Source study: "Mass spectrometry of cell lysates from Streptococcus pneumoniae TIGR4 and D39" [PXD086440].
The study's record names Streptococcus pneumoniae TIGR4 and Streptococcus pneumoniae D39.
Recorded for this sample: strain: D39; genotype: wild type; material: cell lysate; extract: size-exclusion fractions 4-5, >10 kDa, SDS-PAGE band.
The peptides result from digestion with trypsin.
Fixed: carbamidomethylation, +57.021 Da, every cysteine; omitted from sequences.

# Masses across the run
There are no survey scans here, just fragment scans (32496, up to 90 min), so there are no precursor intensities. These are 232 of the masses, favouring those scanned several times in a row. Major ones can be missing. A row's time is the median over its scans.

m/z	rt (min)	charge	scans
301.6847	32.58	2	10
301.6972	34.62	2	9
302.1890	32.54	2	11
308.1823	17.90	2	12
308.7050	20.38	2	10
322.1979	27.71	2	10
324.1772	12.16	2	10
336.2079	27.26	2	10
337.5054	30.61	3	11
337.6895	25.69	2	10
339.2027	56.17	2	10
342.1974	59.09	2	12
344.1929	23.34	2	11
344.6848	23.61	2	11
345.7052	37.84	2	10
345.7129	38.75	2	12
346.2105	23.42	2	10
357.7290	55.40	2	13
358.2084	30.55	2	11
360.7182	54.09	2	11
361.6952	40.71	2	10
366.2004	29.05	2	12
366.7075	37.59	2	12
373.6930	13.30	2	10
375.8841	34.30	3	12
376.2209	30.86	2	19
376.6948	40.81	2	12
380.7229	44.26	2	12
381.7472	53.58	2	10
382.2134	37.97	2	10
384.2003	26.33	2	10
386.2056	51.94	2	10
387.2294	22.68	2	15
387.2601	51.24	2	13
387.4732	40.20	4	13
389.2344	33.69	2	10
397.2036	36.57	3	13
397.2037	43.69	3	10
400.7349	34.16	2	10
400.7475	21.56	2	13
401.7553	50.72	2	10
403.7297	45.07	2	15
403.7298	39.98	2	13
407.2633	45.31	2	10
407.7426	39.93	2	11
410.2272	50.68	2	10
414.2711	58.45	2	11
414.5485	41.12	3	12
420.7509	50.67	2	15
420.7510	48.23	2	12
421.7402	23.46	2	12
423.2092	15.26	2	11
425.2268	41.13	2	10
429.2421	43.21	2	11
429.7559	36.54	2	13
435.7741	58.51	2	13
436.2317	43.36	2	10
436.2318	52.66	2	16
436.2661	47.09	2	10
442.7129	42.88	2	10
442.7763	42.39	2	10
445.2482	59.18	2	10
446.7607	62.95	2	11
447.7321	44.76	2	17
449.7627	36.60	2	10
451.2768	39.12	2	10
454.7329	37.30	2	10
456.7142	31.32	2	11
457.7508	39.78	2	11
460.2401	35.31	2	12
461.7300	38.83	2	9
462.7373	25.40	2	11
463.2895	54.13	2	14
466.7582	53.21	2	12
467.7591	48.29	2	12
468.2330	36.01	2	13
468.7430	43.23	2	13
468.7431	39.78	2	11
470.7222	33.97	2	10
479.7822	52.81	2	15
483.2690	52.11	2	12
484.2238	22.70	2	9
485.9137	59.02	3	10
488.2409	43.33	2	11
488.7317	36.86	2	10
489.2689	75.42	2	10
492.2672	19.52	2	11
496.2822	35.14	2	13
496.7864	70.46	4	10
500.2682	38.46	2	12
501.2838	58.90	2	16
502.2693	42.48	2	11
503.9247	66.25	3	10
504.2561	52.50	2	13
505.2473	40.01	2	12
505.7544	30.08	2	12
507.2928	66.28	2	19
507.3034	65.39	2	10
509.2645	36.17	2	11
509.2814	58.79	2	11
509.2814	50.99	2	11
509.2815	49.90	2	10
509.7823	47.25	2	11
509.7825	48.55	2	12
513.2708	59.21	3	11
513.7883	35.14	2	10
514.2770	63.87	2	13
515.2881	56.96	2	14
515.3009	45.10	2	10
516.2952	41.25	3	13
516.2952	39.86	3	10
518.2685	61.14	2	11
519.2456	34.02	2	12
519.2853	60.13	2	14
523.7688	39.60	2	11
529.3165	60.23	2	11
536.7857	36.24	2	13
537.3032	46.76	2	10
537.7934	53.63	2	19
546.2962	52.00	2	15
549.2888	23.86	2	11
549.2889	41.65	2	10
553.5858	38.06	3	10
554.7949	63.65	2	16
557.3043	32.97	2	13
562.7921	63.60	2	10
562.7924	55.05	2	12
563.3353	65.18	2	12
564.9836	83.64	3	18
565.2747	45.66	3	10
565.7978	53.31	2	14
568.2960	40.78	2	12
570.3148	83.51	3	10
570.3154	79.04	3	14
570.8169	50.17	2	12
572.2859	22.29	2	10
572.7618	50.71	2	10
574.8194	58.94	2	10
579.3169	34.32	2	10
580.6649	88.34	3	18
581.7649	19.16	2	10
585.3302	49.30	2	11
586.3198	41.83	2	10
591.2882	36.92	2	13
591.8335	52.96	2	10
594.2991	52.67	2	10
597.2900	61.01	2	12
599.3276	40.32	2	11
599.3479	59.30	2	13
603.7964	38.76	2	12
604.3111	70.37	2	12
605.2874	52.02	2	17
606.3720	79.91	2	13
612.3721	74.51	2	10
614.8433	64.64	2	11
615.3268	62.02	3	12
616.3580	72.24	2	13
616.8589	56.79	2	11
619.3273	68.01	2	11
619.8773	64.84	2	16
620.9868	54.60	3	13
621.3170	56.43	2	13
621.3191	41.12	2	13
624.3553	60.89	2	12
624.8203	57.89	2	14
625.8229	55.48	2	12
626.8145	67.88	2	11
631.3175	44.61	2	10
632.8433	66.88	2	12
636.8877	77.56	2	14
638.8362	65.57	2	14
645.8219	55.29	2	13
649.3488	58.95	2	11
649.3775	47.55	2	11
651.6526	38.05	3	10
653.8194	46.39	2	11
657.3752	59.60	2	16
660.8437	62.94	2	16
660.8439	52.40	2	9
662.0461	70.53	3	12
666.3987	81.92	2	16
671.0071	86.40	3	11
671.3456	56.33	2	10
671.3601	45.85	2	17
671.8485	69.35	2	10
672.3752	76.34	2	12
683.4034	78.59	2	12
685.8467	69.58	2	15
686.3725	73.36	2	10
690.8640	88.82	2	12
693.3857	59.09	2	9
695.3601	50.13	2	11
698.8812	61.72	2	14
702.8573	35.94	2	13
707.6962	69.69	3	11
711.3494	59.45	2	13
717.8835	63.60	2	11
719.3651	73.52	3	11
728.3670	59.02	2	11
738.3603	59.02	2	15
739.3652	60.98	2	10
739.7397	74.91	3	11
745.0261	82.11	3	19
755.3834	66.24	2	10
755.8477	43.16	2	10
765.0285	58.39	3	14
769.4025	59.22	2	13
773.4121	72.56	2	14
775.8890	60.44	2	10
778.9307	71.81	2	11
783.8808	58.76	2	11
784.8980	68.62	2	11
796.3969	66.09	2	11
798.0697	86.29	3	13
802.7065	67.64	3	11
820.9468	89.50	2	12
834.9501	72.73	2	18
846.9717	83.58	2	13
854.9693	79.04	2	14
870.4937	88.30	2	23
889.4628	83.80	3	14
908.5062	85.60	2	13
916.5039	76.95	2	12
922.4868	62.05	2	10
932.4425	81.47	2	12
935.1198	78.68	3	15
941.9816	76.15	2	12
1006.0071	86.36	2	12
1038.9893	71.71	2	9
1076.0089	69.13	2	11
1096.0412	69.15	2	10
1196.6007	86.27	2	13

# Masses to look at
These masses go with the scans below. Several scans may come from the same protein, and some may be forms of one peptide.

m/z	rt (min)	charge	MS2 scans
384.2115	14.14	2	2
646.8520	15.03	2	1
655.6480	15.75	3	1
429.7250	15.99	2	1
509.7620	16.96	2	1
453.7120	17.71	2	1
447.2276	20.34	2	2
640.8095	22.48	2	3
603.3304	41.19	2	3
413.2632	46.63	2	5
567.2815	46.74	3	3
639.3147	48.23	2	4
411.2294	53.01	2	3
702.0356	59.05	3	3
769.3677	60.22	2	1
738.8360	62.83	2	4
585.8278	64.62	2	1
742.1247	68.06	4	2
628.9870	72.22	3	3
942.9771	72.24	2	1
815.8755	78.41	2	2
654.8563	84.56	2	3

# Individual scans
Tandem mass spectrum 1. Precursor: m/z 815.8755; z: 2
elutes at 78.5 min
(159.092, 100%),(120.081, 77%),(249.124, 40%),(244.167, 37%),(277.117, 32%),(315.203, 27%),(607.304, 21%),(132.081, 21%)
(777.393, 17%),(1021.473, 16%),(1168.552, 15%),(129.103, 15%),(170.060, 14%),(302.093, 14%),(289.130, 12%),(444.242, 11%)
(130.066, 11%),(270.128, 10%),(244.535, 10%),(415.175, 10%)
Likeliest peptide: FEWFDEGLYEAPK (prob. 99%)
Source protein: Pneumococcal histidine triad protein D (SAMEA2783718_02250, A0AAJ5P6V7)
Peak identities: [(159.09, "immonium W"), (120.08, "immonium F"), (249.12, "a2+"), (244.17, "y2+"), (277.12, "b2+"), (315.20, "y3+"), (607.30, "y5+"), (1021.47, "y9+"), (1168.55, "y10+"), (129.10, "y1-H2O+"), (444.24, "y4+")]

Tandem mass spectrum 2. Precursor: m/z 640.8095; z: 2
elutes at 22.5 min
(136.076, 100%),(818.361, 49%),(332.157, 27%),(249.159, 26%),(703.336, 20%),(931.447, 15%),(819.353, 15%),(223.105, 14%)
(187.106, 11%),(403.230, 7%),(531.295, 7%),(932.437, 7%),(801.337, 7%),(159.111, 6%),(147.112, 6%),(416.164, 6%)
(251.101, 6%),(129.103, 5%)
Likeliest peptide: VSYIDGDQAGQK (prob. 99%)
Source protein: Pneumococcal histidine triad protein D (SAMEA2783718_02250, A0AAJ5P6V7)
Peak identities: [(136.08, "immonium Y"), (818.36, "y8+"), (332.16, "b3-H2O+"), (703.34, "y7+"), (931.45, "y9+"), (187.11, "b2+"), (403.23, "y4+"), (531.30, "y5+"), (801.34, "y8-NH3+"), (159.11, "a2+"), (147.11, "y1+"), (251.10, "int(SY)"), (129.10, "y1-H2O+")]

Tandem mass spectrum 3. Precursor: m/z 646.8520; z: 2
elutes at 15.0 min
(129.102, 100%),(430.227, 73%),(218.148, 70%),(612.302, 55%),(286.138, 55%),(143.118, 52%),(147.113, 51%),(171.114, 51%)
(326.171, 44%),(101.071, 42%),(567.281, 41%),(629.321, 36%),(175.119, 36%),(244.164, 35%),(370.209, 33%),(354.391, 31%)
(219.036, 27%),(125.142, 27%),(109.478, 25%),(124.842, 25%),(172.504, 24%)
Likeliest peptide: VAQAIKDHPDAK (prob. 99%)
Source protein: Lysine decarboxylase (cad, A0A0H2ZRA0)
Peak identities: [(129.10, "y1-H2O+"), (430.23, "y4+"), (218.15, "y2+"), (143.12, "a2+"), (147.11, "y1+"), (171.11, "b2+"), (101.07, "immonium Q"), (567.28, "y5+"), (370.21, "b4+")]

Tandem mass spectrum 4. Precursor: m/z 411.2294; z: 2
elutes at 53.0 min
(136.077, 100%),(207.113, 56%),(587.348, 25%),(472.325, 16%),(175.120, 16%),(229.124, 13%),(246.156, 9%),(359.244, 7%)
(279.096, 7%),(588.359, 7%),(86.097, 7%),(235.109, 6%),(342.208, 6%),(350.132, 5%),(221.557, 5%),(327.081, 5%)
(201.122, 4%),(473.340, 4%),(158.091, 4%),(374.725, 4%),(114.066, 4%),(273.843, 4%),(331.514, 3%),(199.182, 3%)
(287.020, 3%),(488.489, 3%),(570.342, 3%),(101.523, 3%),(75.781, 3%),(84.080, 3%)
Likeliest peptide: AYDLLAR (prob. 99%)
Source protein: Pneumococcal histidine triad protein D (SAMEA2783718_02250, A0AAJ5P6V7)
Peak identities: [(136.08, "immonium Y"), (207.11, "a2+"), (587.35, "y5+"), (472.33, "y4+"), (175.12, "y1+"), (246.16, "y2+"), (359.24, "y3+"), (279.10, "int(YD)"), (86.10, "immonium L/I"), (235.11, "b2+"), (342.21, "y3-NH3+"), (350.13, "b3+"), (158.09, "y1-NH3+")]

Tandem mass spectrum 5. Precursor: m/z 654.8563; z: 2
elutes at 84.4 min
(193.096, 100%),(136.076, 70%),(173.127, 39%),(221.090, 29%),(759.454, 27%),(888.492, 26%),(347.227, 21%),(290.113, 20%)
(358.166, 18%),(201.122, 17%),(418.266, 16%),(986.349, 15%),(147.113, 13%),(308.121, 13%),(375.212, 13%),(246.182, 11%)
Likeliest peptide: GYSLEDLLATVK (prob. 99%)
Source protein: a variant or close relative of Pneumococcal histidine triad protein D (SAMEA2783718_02250, A0AAJ5P6V7)
Peak identities: [(193.10, "a2+"), (136.08, "immonium Y"), (173.13, "int(SL-CO)"), (221.09, "b2+"), (759.45, "y7+"), (888.49, "y8+"), (347.23, "y3+"), (290.11, "b3-H2O+"), (201.12, "int(SL)"), (418.27, "y4+"), (147.11, "y1+"), (308.12, "b3+"), (246.18, "y2+")]

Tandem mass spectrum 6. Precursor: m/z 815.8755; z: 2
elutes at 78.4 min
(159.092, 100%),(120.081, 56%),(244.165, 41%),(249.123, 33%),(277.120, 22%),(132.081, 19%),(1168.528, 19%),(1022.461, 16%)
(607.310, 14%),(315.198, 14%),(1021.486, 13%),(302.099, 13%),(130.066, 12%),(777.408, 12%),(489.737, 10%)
The same precursor as scan 1 and at about the same time. Recurring here: that scan's b2+, y2+, y3+, y5+ and y9+.
Likeliest peptide: FEWFDEGLYEAPK (prob. 99%)
Source protein: Pneumococcal histidine triad protein D (SAMEA2783718_02250, A0AAJ5P6V7)
Peak identities: [(159.09, "immonium W"), (120.08, "immonium F"), (244.17, "y2+"), (249.12, "a2+"), (277.12, "b2+"), (607.31, "y5+"), (315.20, "y3+"), (1021.49, "y9+"), (302.10, "int(DEG)"), (777.41, "y7+")]

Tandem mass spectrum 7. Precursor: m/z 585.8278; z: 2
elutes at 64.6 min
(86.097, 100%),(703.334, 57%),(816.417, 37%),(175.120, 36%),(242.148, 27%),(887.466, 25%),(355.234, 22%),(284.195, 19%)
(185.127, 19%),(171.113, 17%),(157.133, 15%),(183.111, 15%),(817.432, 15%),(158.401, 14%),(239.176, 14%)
Likeliest peptide: IGIALGLENDR (prob. 99%)
Source protein: Lysine decarboxylase (cad, A0A0H2ZRA0)
Peak identities: [(86.10, "immonium L/I"), (703.33, "y6+"), (816.42, "y7+"), (175.12, "y1+"), (242.15, "int(GIA)"), (887.47, "y8+"), (355.23, "b4+"), (284.20, "b3+"), (185.13, "int(IA)"), (171.11, "b2+"), (157.13, "int(IA-CO)")]

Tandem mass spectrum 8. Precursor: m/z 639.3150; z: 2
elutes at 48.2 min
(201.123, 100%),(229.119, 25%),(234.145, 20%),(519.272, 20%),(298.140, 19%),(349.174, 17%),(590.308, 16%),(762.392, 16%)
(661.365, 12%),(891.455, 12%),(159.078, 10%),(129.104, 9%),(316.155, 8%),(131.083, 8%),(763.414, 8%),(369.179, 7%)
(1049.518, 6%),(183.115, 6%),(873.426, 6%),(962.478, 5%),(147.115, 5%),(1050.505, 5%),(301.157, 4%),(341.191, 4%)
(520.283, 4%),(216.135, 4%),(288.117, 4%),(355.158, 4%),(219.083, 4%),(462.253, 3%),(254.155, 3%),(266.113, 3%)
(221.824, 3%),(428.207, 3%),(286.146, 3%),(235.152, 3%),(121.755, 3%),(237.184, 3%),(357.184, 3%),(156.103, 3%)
Likeliest peptide: DLSAETAAGIDSK (prob. 99%)
Source protein: Pneumococcal histidine triad protein D (SAMEA2783718_02250, A0AAJ5P6V7)
Peak identities: [(201.12, "a2+"), (229.12, "b2+"), (234.15, "y2+"), (519.27, "y5+"), (298.14, "b3-H2O+"), (349.17, "y3+"), (590.31, "y6+"), (762.39, "y8+"), (891.46, "y9+"), (159.08, "int(SA)"), (129.10, "y1-H2O+"), (316.16, "b3+"), (131.08, "int(SA-CO)"), (369.18, "b4-H2O+"), (1049.52, "y11+"), (873.43, "y9-H2O+"), (962.48, "y10+"), (147.12, "y1+"), (216.14, "y2-H2O+"), (288.12, "int(SAE)"), (462.25, "y4+")]

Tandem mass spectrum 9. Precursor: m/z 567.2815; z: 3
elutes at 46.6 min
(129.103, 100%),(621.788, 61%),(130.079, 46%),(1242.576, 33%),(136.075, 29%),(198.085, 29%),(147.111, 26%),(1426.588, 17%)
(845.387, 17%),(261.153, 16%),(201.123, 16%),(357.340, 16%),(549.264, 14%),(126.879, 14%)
Likeliest peptide: KTDLPSSDREFYNK (prob. 60%)
Source protein: Pneumococcal histidine triad protein D (SAMEA2783718_02250, A0AAJ5P6V7), if the peptide is right
Peak identities: [(129.10, "y1-H2O+"), (621.79, "y10++"), (1242.58, "y10+"), (136.08, "immonium Y"), (147.11, "y1+"), (261.15, "y2+")]

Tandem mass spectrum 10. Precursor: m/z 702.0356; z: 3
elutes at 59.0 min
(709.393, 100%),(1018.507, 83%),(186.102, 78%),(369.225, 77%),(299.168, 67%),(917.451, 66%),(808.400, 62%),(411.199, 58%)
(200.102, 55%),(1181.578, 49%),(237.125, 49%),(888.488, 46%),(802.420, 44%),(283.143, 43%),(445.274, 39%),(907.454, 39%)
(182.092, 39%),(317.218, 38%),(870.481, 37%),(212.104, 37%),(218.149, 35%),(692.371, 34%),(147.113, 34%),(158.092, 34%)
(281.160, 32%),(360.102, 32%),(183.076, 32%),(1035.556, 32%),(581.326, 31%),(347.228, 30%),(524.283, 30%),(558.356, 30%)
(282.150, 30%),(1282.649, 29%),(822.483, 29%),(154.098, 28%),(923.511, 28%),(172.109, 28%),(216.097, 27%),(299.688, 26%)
Likeliest peptide: LGKPNAQITYTDDEIQVAK (prob. 99%)
Source protein: Pneumococcal histidine triad protein D (SAMEA2783718_02250, A0AAJ5P6V7)
Peak identities: [(709.39, "b7+"), (1018.51, "y9+"), (917.45, "y8+"), (411.20, "int(PNAQ)"), (1181.58, "y10+"), (802.42, "y7+"), (445.27, "y4+"), (317.22, "y3+"), (218.15, "y2+"), (692.37, "b7-NH3+"), (147.11, "y1+"), (360.10, "int(DDE)"), (524.28, "int(PNAQI)"), (558.36, "y5+"), (822.48, "b8+")]
Probably co-isolated: NAIANQDTEDKVEFYPPR, 3+, precursor 703.01. Ions: b3+ 299.17, y3+ 369.23, y6+ 808.40, y8+ 1035.56

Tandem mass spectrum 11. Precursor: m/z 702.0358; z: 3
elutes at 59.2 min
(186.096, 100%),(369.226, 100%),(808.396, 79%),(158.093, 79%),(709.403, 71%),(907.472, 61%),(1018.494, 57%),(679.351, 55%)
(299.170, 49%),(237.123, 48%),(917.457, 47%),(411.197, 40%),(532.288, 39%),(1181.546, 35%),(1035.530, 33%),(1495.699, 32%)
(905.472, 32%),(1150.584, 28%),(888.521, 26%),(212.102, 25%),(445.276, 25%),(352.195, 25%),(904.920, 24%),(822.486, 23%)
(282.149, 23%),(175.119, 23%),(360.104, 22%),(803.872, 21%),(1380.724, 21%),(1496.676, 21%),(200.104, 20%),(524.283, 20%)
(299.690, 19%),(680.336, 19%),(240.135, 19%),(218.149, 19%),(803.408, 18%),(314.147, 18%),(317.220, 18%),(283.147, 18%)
The same precursor as scan 10 and at about the same time. Recurring here: scan 10's b7+, b8+, y2+, y3+, y4+, y8+ and y9+.
Likeliest peptide: LGKPNAQITYTDDEIQVAK (prob. 90%)
Source protein: Pneumococcal histidine triad protein D (SAMEA2783718_02250, A0AAJ5P6V7)
Peak identities: [(709.40, "b7+"), (1018.49, "y9+"), (917.46, "y8+"), (411.20, "int(PNAQ)"), (1181.55, "y10+"), (445.28, "y4+"), (822.49, "b8+"), (360.10, "int(DDE)"), (524.28, "int(PNAQI)"), (218.15, "y2+"), (314.15, "int(NAQ)"), (317.22, "y3+")]
Probably co-isolated: NAIANQDTEDKVEFYPPR, 3+, precursor 703.01. Ions: y1+ 175.12, b3+ 299.17, y3+ 369.23, y4+ 532.29, y5+ 679.35, y6+ 808.40, y7+ 907.47, y9+ 1150.58, y12+ 1495.70

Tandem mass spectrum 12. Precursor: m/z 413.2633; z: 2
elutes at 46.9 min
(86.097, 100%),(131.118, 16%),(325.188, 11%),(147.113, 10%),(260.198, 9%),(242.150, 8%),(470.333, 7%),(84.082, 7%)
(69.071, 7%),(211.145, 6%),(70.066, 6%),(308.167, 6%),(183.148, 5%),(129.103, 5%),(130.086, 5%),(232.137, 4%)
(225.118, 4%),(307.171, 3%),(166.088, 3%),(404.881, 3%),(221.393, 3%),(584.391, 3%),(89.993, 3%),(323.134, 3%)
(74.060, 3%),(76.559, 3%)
Likeliest peptide: IQNPIIK (prob. 60%)
Source protein: a variant or close relative of Pneumococcal histidine triad protein D (SAMEA2783718_02250, A0AAJ5P6V7), if the peptide is right
Peak identities: [(86.10, "immonium L/I"), (325.19, "int(NPI)"), (147.11, "y1+"), (260.20, "y2+"), (242.15, "b2+"), (470.33, "y4+"), (84.08, "immonium K-NH3"), (211.15, "int(PI)"), (70.07, "immonium P"), (183.15, "int(PI-CO)"), (129.10, "y1-H2O+"), (130.09, "y1-NH3+")]

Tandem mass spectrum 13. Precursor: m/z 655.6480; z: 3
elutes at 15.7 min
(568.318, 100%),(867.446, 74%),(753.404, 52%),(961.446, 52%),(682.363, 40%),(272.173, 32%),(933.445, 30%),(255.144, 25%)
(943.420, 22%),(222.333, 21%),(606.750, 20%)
Likeliest peptide: QGSRPSSSSSHNANPAQPR (prob. 90%)
Source protein: Pneumococcal histidine triad protein D (SAMEA2783718_02250, A0AAJ5P6V7)
Peak identities: [(568.32, "y5+"), (867.45, "y8+"), (753.40, "y7+"), (961.45, "b10+"), (682.36, "y6+"), (272.17, "y2+"), (933.45, "a10+"), (255.14, "y2-NH3+"), (943.42, "b10-H2O+")]

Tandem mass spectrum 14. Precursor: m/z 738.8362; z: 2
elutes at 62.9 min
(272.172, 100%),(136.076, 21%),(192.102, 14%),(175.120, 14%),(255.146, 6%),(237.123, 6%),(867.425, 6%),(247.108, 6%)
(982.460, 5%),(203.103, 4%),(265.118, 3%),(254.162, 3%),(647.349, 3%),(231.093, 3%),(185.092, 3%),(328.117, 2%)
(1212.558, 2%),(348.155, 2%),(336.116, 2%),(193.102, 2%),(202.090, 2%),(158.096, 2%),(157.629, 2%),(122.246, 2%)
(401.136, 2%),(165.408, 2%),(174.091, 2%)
Likeliest peptide: YTTEDGYIFDPR (prob. 99%)
Source protein: Pneumococcal histidine triad protein D (SAMEA2783718_02250, A0AAJ5P6V7)
Peak identities: [(272.17, "y2+"), (136.08, "immonium Y"), (175.12, "y1+"), (255.15, "y2-NH3+"), (237.12, "a2+"), (867.43, "y7+"), (247.11, "b2-H2O+"), (982.46, "y8+"), (203.10, "int(TT)"), (265.12, "b2+"), (254.16, "y2-H2O+"), (647.35, "y5+"), (185.09, "int(TT-H2O)"), (1212.56, "y10+"), (348.16, "b3-H2O+"), (336.12, "int(DGY)")]

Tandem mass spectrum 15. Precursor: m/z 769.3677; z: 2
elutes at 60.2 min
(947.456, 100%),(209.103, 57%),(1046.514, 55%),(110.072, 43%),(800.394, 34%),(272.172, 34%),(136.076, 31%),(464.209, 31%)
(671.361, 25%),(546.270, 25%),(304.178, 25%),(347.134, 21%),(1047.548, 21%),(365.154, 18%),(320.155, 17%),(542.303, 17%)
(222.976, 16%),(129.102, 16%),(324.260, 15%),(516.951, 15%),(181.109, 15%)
Likeliest peptide: VGDGYVFEENGVPR (prob. 90%)
Source protein: a variant or close relative of Pneumococcal histidine triad protein D (SAMEA2783718_02250, A0AAJ5P6V7)
Peak identities: [(947.46, "y8+"), (1046.51, "y9+"), (800.39, "y7+"), (272.17, "y2+"), (136.08, "immonium Y"), (542.30, "y5+"), (129.10, "a2+")]

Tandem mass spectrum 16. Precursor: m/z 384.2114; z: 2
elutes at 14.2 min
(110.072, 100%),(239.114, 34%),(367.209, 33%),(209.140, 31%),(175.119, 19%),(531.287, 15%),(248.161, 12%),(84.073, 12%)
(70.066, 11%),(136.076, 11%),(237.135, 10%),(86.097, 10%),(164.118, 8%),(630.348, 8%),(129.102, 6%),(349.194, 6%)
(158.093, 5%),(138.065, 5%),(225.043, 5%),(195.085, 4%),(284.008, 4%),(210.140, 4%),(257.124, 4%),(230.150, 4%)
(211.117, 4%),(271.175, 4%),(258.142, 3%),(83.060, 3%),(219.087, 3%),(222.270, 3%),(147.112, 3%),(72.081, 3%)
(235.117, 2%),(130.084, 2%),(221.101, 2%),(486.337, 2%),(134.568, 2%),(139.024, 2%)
Likeliest peptide: not identified

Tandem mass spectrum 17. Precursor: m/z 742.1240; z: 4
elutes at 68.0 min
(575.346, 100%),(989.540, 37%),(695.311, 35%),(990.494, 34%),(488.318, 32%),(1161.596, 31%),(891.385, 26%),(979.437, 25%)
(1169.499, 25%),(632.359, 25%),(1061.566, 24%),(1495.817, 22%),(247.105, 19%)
Likeliest peptide: LSENHNLTVTPTYHQNQGENISSLLR (prob. 60%)
Source protein: Pneumococcal histidine triad protein D (SAMEA2783718_02250, A0AAJ5P6V7), if the peptide is right
Peak identities: [(575.35, "y5+"), (695.31, "b6+"), (990.49, "b9-H2O+"), (488.32, "y4+")]

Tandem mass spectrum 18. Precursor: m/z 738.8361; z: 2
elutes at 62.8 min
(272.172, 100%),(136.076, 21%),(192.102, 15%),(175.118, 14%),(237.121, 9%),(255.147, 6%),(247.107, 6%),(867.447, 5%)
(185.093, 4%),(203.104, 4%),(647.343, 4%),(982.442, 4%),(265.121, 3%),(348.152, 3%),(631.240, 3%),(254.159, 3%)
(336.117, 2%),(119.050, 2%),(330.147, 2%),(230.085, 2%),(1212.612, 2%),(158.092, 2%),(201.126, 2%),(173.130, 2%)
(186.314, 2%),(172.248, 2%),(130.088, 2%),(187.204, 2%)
The same precursor as scan 14 and at about the same time. Recurring here: that scan's b2+, y1+, y2+ and y5+.
Likeliest peptide: YTTEDGYIFDPR (prob. 90%)
Source protein: Pneumococcal histidine triad protein D (SAMEA2783718_02250, A0AAJ5P6V7)
Peak identities: [(272.17, "y2+"), (136.08, "immonium Y"), (175.12, "y1+"), (237.12, "a2+"), (255.15, "y2-NH3+"), (247.11, "b2-H2O+"), (867.45, "y7+"), (185.09, "int(TT-H2O)"), (203.10, "int(TT)"), (647.34, "y5+"), (265.12, "b2+"), (348.15, "b3-H2O+"), (254.16, "y2-H2O+"), (336.12, "int(DGY)"), (158.09, "y1-NH3+")]

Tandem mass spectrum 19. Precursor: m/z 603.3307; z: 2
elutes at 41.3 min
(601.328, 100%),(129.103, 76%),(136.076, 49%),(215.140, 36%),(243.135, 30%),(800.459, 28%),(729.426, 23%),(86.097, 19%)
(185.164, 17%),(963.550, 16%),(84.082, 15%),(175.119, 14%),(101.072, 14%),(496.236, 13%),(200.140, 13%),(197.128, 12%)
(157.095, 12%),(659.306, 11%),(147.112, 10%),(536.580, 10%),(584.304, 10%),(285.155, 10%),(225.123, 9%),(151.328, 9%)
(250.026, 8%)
Likeliest peptide: ELYAKPLSER (prob. 99%)
Source protein: Pneumococcal histidine triad protein D (SAMEA2783718_02250, A0AAJ5P6V7)
Peak identities: [(601.33, "y5+"), (136.08, "immonium Y"), (215.14, "a2+"), (243.14, "b2+"), (800.46, "y7+"), (729.43, "y6+"), (86.10, "immonium L/I"), (84.08, "immonium K-NH3"), (175.12, "y1+"), (200.14, "int(AK)"), (584.30, "y5-NH3+"), (225.12, "b2-H2O+")]

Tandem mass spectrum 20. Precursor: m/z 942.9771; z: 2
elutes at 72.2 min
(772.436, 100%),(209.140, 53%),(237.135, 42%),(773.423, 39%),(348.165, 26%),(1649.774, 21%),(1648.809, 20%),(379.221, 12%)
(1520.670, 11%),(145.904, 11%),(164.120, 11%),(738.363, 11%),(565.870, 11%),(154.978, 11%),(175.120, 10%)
Likeliest peptide: HVESDGLIFDPAQITSR (prob. 60%)
Source protein: Pneumococcal histidine triad protein D (SAMEA2783718_02250, A0AAJ5P6V7), if the peptide is right
Peak identities: [(772.44, "y7+"), (209.14, "a2+"), (237.14, "b2+"), (348.17, "b3-H2O+"), (1648.81, "y15+"), (175.12, "y1+")]

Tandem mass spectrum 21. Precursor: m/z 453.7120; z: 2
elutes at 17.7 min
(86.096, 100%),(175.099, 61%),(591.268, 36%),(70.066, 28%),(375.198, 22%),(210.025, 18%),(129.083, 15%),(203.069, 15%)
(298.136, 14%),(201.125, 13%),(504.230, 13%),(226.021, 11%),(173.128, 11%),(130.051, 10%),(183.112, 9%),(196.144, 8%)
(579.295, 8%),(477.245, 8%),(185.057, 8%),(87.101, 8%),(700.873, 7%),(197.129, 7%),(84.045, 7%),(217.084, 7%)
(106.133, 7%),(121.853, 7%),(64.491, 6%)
Likeliest peptide: DSLSEAER (prob. 90%)
Source protein: Pneumococcal histidine triad protein D (SAMEA2783718_02250, A0AAJ5P6V7)
Peak identities: [(86.10, "immonium L/I"), (591.27, "y5+"), (375.20, "y3+"), (203.07, "b2+"), (298.14, "b3-H2O+"), (201.13, "int(SL)"), (173.13, "int(SL-CO)"), (183.11, "int(SL-H2O)"), (185.06, "b2-H2O+"), (84.05, "immonium E-H2O"), (217.08, "int(SE)")]

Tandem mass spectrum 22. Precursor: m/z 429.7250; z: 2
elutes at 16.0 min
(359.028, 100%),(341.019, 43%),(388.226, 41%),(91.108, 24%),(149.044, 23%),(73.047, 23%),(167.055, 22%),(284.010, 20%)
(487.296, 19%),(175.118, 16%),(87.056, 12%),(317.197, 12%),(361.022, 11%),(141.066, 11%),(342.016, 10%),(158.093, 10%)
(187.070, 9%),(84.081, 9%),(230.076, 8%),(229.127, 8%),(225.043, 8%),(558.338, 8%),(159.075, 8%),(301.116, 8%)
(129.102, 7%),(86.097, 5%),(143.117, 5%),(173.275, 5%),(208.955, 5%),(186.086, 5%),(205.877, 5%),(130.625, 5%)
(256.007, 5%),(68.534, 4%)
Likeliest peptide: ADNAVAAAR (prob. 99%)
Source protein: Pneumococcal histidine triad protein D (SAMEA2783718_02250, A0AAJ5P6V7)
Peak identities: [(388.23, "y4+"), (487.30, "y5+"), (175.12, "y1+"), (87.06, "immonium N"), (317.20, "y3+"), (158.09, "y1-NH3+"), (187.07, "b2+"), (229.13, "y2-NH3+"), (558.34, "y6+"), (159.08, "a2+"), (301.12, "b3+")]

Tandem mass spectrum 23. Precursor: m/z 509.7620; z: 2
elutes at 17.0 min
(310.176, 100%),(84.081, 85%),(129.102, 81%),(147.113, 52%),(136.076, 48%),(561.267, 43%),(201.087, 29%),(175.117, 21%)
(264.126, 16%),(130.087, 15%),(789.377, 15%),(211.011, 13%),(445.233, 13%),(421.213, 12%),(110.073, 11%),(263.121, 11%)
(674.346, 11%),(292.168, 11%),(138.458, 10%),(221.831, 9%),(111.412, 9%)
Likeliest peptide: KTDLPSSDR (prob. 90%)
Source protein: Pneumococcal histidine triad protein D (SAMEA2783718_02250, A0AAJ5P6V7)
Peak identities: [(84.08, "immonium K-NH3"), (561.27, "y5+"), (175.12, "y1+"), (789.38, "y7+"), (674.35, "y6+")]

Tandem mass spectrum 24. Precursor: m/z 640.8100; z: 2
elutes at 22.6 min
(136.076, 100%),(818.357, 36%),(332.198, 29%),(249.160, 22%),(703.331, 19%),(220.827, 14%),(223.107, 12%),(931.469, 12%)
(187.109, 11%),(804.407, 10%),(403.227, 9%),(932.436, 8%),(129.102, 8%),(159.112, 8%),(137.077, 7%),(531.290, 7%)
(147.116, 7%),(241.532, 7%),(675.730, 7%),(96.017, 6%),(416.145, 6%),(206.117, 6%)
Same precursor as scan 2 and at about the same time. Recurring here: that scan's b2+, y1+, y4+, y5+, y7+ and y8+.
Likeliest peptide: VSYIDGDQAGQK (prob. 99%)
Source protein: Pneumococcal histidine triad protein D (SAMEA2783718_02250, A0AAJ5P6V7)
Peak identities: [(136.08, "immonium Y"), (818.36, "y8+"), (332.20, "y3+"), (703.33, "y7+"), (187.11, "b2+"), (403.23, "y4+"), (129.10, "y1-H2O+"), (159.11, "a2+"), (531.29, "y5+"), (147.12, "y1+"), (416.15, "int(DGDQ)")]

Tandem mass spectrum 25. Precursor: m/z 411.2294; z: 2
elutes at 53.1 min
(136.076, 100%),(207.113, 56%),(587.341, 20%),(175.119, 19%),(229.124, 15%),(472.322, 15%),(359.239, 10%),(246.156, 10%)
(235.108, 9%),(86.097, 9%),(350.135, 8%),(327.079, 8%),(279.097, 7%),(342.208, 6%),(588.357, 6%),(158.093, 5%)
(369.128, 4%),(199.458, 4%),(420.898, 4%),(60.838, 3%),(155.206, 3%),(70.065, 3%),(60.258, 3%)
The same precursor as scan 4 and at about the same time. The peaks in common include scan 4's b2+, b3+, y1+, y2+, y3+, y4+ and y5+.
Likeliest peptide: AYDLLAR (prob. 99%)
Source protein: Pneumococcal histidine triad protein D (SAMEA2783718_02250, A0AAJ5P6V7)
Peak identities: [(136.08, "immonium Y"), (207.11, "a2+"), (587.34, "y5+"), (175.12, "y1+"), (472.32, "y4+"), (359.24, "y3+"), (246.16, "y2+"), (235.11, "b2+"), (86.10, "immonium L/I"), (350.14, "b3+"), (279.10, "int(YD)"), (342.21, "y3-NH3+"), (158.09, "y1-NH3+")]

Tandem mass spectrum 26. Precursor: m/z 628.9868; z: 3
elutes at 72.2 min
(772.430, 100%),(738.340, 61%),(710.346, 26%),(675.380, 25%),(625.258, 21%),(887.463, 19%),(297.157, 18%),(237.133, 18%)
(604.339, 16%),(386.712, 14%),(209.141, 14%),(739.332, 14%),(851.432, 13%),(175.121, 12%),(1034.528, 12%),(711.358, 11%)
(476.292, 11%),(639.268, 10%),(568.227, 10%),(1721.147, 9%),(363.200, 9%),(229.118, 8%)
Likeliest peptide: HVESDGLIFDPAQITSR (prob. 99%)
Source protein: Pneumococcal histidine triad protein D (SAMEA2783718_02250, A0AAJ5P6V7)
Peak identities: [(772.43, "y7+"), (738.34, "b7+"), (710.35, "a7+"), (675.38, "y6+"), (625.26, "b6+"), (887.46, "y8+"), (297.16, "int(PAQ)"), (237.13, "b2+"), (604.34, "y5+"), (386.71, "y7++"), (209.14, "a2+"), (851.43, "b8+"), (175.12, "y1+"), (1034.53, "y9+"), (476.29, "y4+"), (568.23, "b5+"), (363.20, "y3+"), (229.12, "int(VE)")]

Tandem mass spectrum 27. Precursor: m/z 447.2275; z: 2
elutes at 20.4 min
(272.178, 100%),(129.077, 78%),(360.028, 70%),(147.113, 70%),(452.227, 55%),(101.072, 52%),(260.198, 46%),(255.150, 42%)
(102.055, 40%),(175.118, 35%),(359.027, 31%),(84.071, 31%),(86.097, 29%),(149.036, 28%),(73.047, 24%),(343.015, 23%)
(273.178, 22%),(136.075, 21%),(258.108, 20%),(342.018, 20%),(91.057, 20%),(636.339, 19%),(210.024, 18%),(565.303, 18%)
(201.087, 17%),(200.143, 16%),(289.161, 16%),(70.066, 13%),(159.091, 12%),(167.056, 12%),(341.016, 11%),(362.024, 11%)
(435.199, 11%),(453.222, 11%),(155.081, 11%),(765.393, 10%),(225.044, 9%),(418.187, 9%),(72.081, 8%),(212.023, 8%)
Likeliest peptide: GAEAIYNR (prob. 99%)
Source protein: Pneumococcal histidine triad protein D (SAMEA2783718_02250, A0AAJ5P6V7)
Peak identities: [(452.23, "y3+"), (101.07, "a2+"), (102.06, "immonium E"), (175.12, "y1+"), (86.10, "immonium L/I"), (136.08, "immonium Y"), (258.11, "b3+"), (636.34, "y5+"), (565.30, "y4+"), (289.16, "y2+"), (435.20, "y3-NH3+"), (765.39, "y6+")]

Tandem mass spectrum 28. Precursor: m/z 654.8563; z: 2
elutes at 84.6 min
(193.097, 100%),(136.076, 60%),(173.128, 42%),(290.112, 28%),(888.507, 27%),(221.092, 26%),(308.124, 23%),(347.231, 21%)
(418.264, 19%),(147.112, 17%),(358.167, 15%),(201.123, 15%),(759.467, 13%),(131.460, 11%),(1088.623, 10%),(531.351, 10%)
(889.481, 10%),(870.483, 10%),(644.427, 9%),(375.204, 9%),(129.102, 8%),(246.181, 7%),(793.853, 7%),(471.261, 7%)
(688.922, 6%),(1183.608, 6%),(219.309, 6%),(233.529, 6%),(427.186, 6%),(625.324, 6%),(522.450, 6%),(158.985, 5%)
Same precursor as scan 5 and at about the same time. Recurring here: that scan's b2+, b3+, y1+, y2+, y3+, y4+, y7+ and y8+.
Likeliest peptide: GYSLEDLLATVK (prob. 99%)
Source protein: a variant or close relative of Pneumococcal histidine triad protein D (SAMEA2783718_02250, A0AAJ5P6V7)
Peak identities: [(193.10, "a2+"), (136.08, "immonium Y"), (173.13, "int(SL-CO)"), (290.11, "b3-H2O+"), (888.51, "y8+"), (221.09, "b2+"), (308.12, "b3+"), (347.23, "y3+"), (418.26, "y4+"), (147.11, "y1+"), (201.12, "int(SL)"), (759.47, "y7+"), (1088.62, "y10+"), (531.35, "y5+"), (870.48, "y8-H2O+"), (644.43, "y6+"), (129.10, "y1-H2O+"), (246.18, "y2+")]

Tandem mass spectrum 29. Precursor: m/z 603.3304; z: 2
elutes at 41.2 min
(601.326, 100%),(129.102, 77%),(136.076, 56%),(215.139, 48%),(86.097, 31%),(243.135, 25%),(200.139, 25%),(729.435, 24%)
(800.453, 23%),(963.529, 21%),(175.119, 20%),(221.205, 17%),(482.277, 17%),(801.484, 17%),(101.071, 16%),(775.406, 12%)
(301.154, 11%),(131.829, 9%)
The same precursor as scan 19 and at about the same time. Shared peaks include that scan's b2+, y1+, y5+, y6+ and y7+.
Likeliest peptide: ELYAKPLSER (prob. 99%)
Source protein: Pneumococcal histidine triad protein D (SAMEA2783718_02250, A0AAJ5P6V7)
Peak identities: [(601.33, "y5+"), (136.08, "immonium Y"), (215.14, "a2+"), (86.10, "immonium L/I"), (243.14, "b2+"), (200.14, "int(AK)"), (729.44, "y6+"), (800.45, "y7+"), (963.53, "y8+"), (175.12, "y1+")]

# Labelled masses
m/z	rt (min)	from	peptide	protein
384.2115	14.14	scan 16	unassigned	-
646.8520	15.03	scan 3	VAQAIKDHPDAK	cad
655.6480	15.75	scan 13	QGSRPSSSSSHNANPAQPR	Pneumococcal histidine triad protein D (A0AAJ5P6V7)
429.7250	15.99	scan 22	ADNAVAAAR	Pneumococcal histidine triad protein D (A0AAJ5P6V7)
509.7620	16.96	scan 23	KTDLPSSDR	Pneumococcal histidine triad protein D (A0AAJ5P6V7)
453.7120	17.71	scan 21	DSLSEAER	Pneumococcal histidine triad protein D (A0AAJ5P6V7)
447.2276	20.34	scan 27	GAEAIYNR	Pneumococcal histidine triad protein D (A0AAJ5P6V7)
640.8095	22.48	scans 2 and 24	VSYIDGDQAGQK	Pneumococcal histidine triad protein D (A0AAJ5P6V7)
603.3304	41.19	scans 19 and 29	ELYAKPLSER	Pneumococcal histidine triad protein D (A0AAJ5P6V7)
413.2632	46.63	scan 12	IQNPIIK (uncertain)	a variant or close relative of Pneumococcal histidine triad protein D (A0AAJ5P6V7), if the peptide is right
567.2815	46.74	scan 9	KTDLPSSDREFYNK (uncertain)	Pneumococcal histidine triad protein D (A0AAJ5P6V7), if the peptide is right
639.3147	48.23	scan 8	DLSAETAAGIDSK	Pneumococcal histidine triad protein D (A0AAJ5P6V7)
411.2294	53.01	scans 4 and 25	AYDLLAR	Pneumococcal histidine triad protein D (A0AAJ5P6V7)
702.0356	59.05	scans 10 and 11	LGKPNAQITYTDDEIQVAK	Pneumococcal histidine triad protein D (A0AAJ5P6V7)
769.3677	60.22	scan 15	VGDGYVFEENGVPR	a variant or close relative of Pneumococcal histidine triad protein D (A0AAJ5P6V7)
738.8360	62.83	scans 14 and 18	YTTEDGYIFDPR	Pneumococcal histidine triad protein D (A0AAJ5P6V7)
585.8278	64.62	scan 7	IGIALGLENDR	cad
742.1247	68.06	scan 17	LSENHNLTVTPTYHQNQGENISSLLR (uncertain)	Pneumococcal histidine triad protein D (A0AAJ5P6V7), if the peptide is right
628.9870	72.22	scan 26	HVESDGLIFDPAQITSR	Pneumococcal histidine triad protein D (A0AAJ5P6V7)
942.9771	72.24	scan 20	HVESDGLIFDPAQITSR (uncertain)	Pneumococcal histidine triad protein D (A0AAJ5P6V7), if the peptide is right
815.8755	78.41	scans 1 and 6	FEWFDEGLYEAPK	Pneumococcal histidine triad protein D (A0AAJ5P6V7)
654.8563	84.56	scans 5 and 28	GYSLEDLLATVK	a variant or close relative of Pneumococcal histidine triad protein D (A0AAJ5P6V7)

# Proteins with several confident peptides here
- Scans 1, 2, 4, 5, 6, 8, 10, 11, 13, 14, 15, 18, 19, 21, 22, 23, 24, 25, 26, 27, 28 and 29: 15 peptides of Pneumococcal histidine triad protein D (SAMEA2783718_02250, A0AAJ5P6V7) or of its close relatives. Scans 9, 12, 17 and 20 may belong here too.
- Scans 3 and 7: 2 peptides of Lysine decarboxylase (cad, A0A0H2ZRA0). These scans cover residues 142-164 of its 491 residues.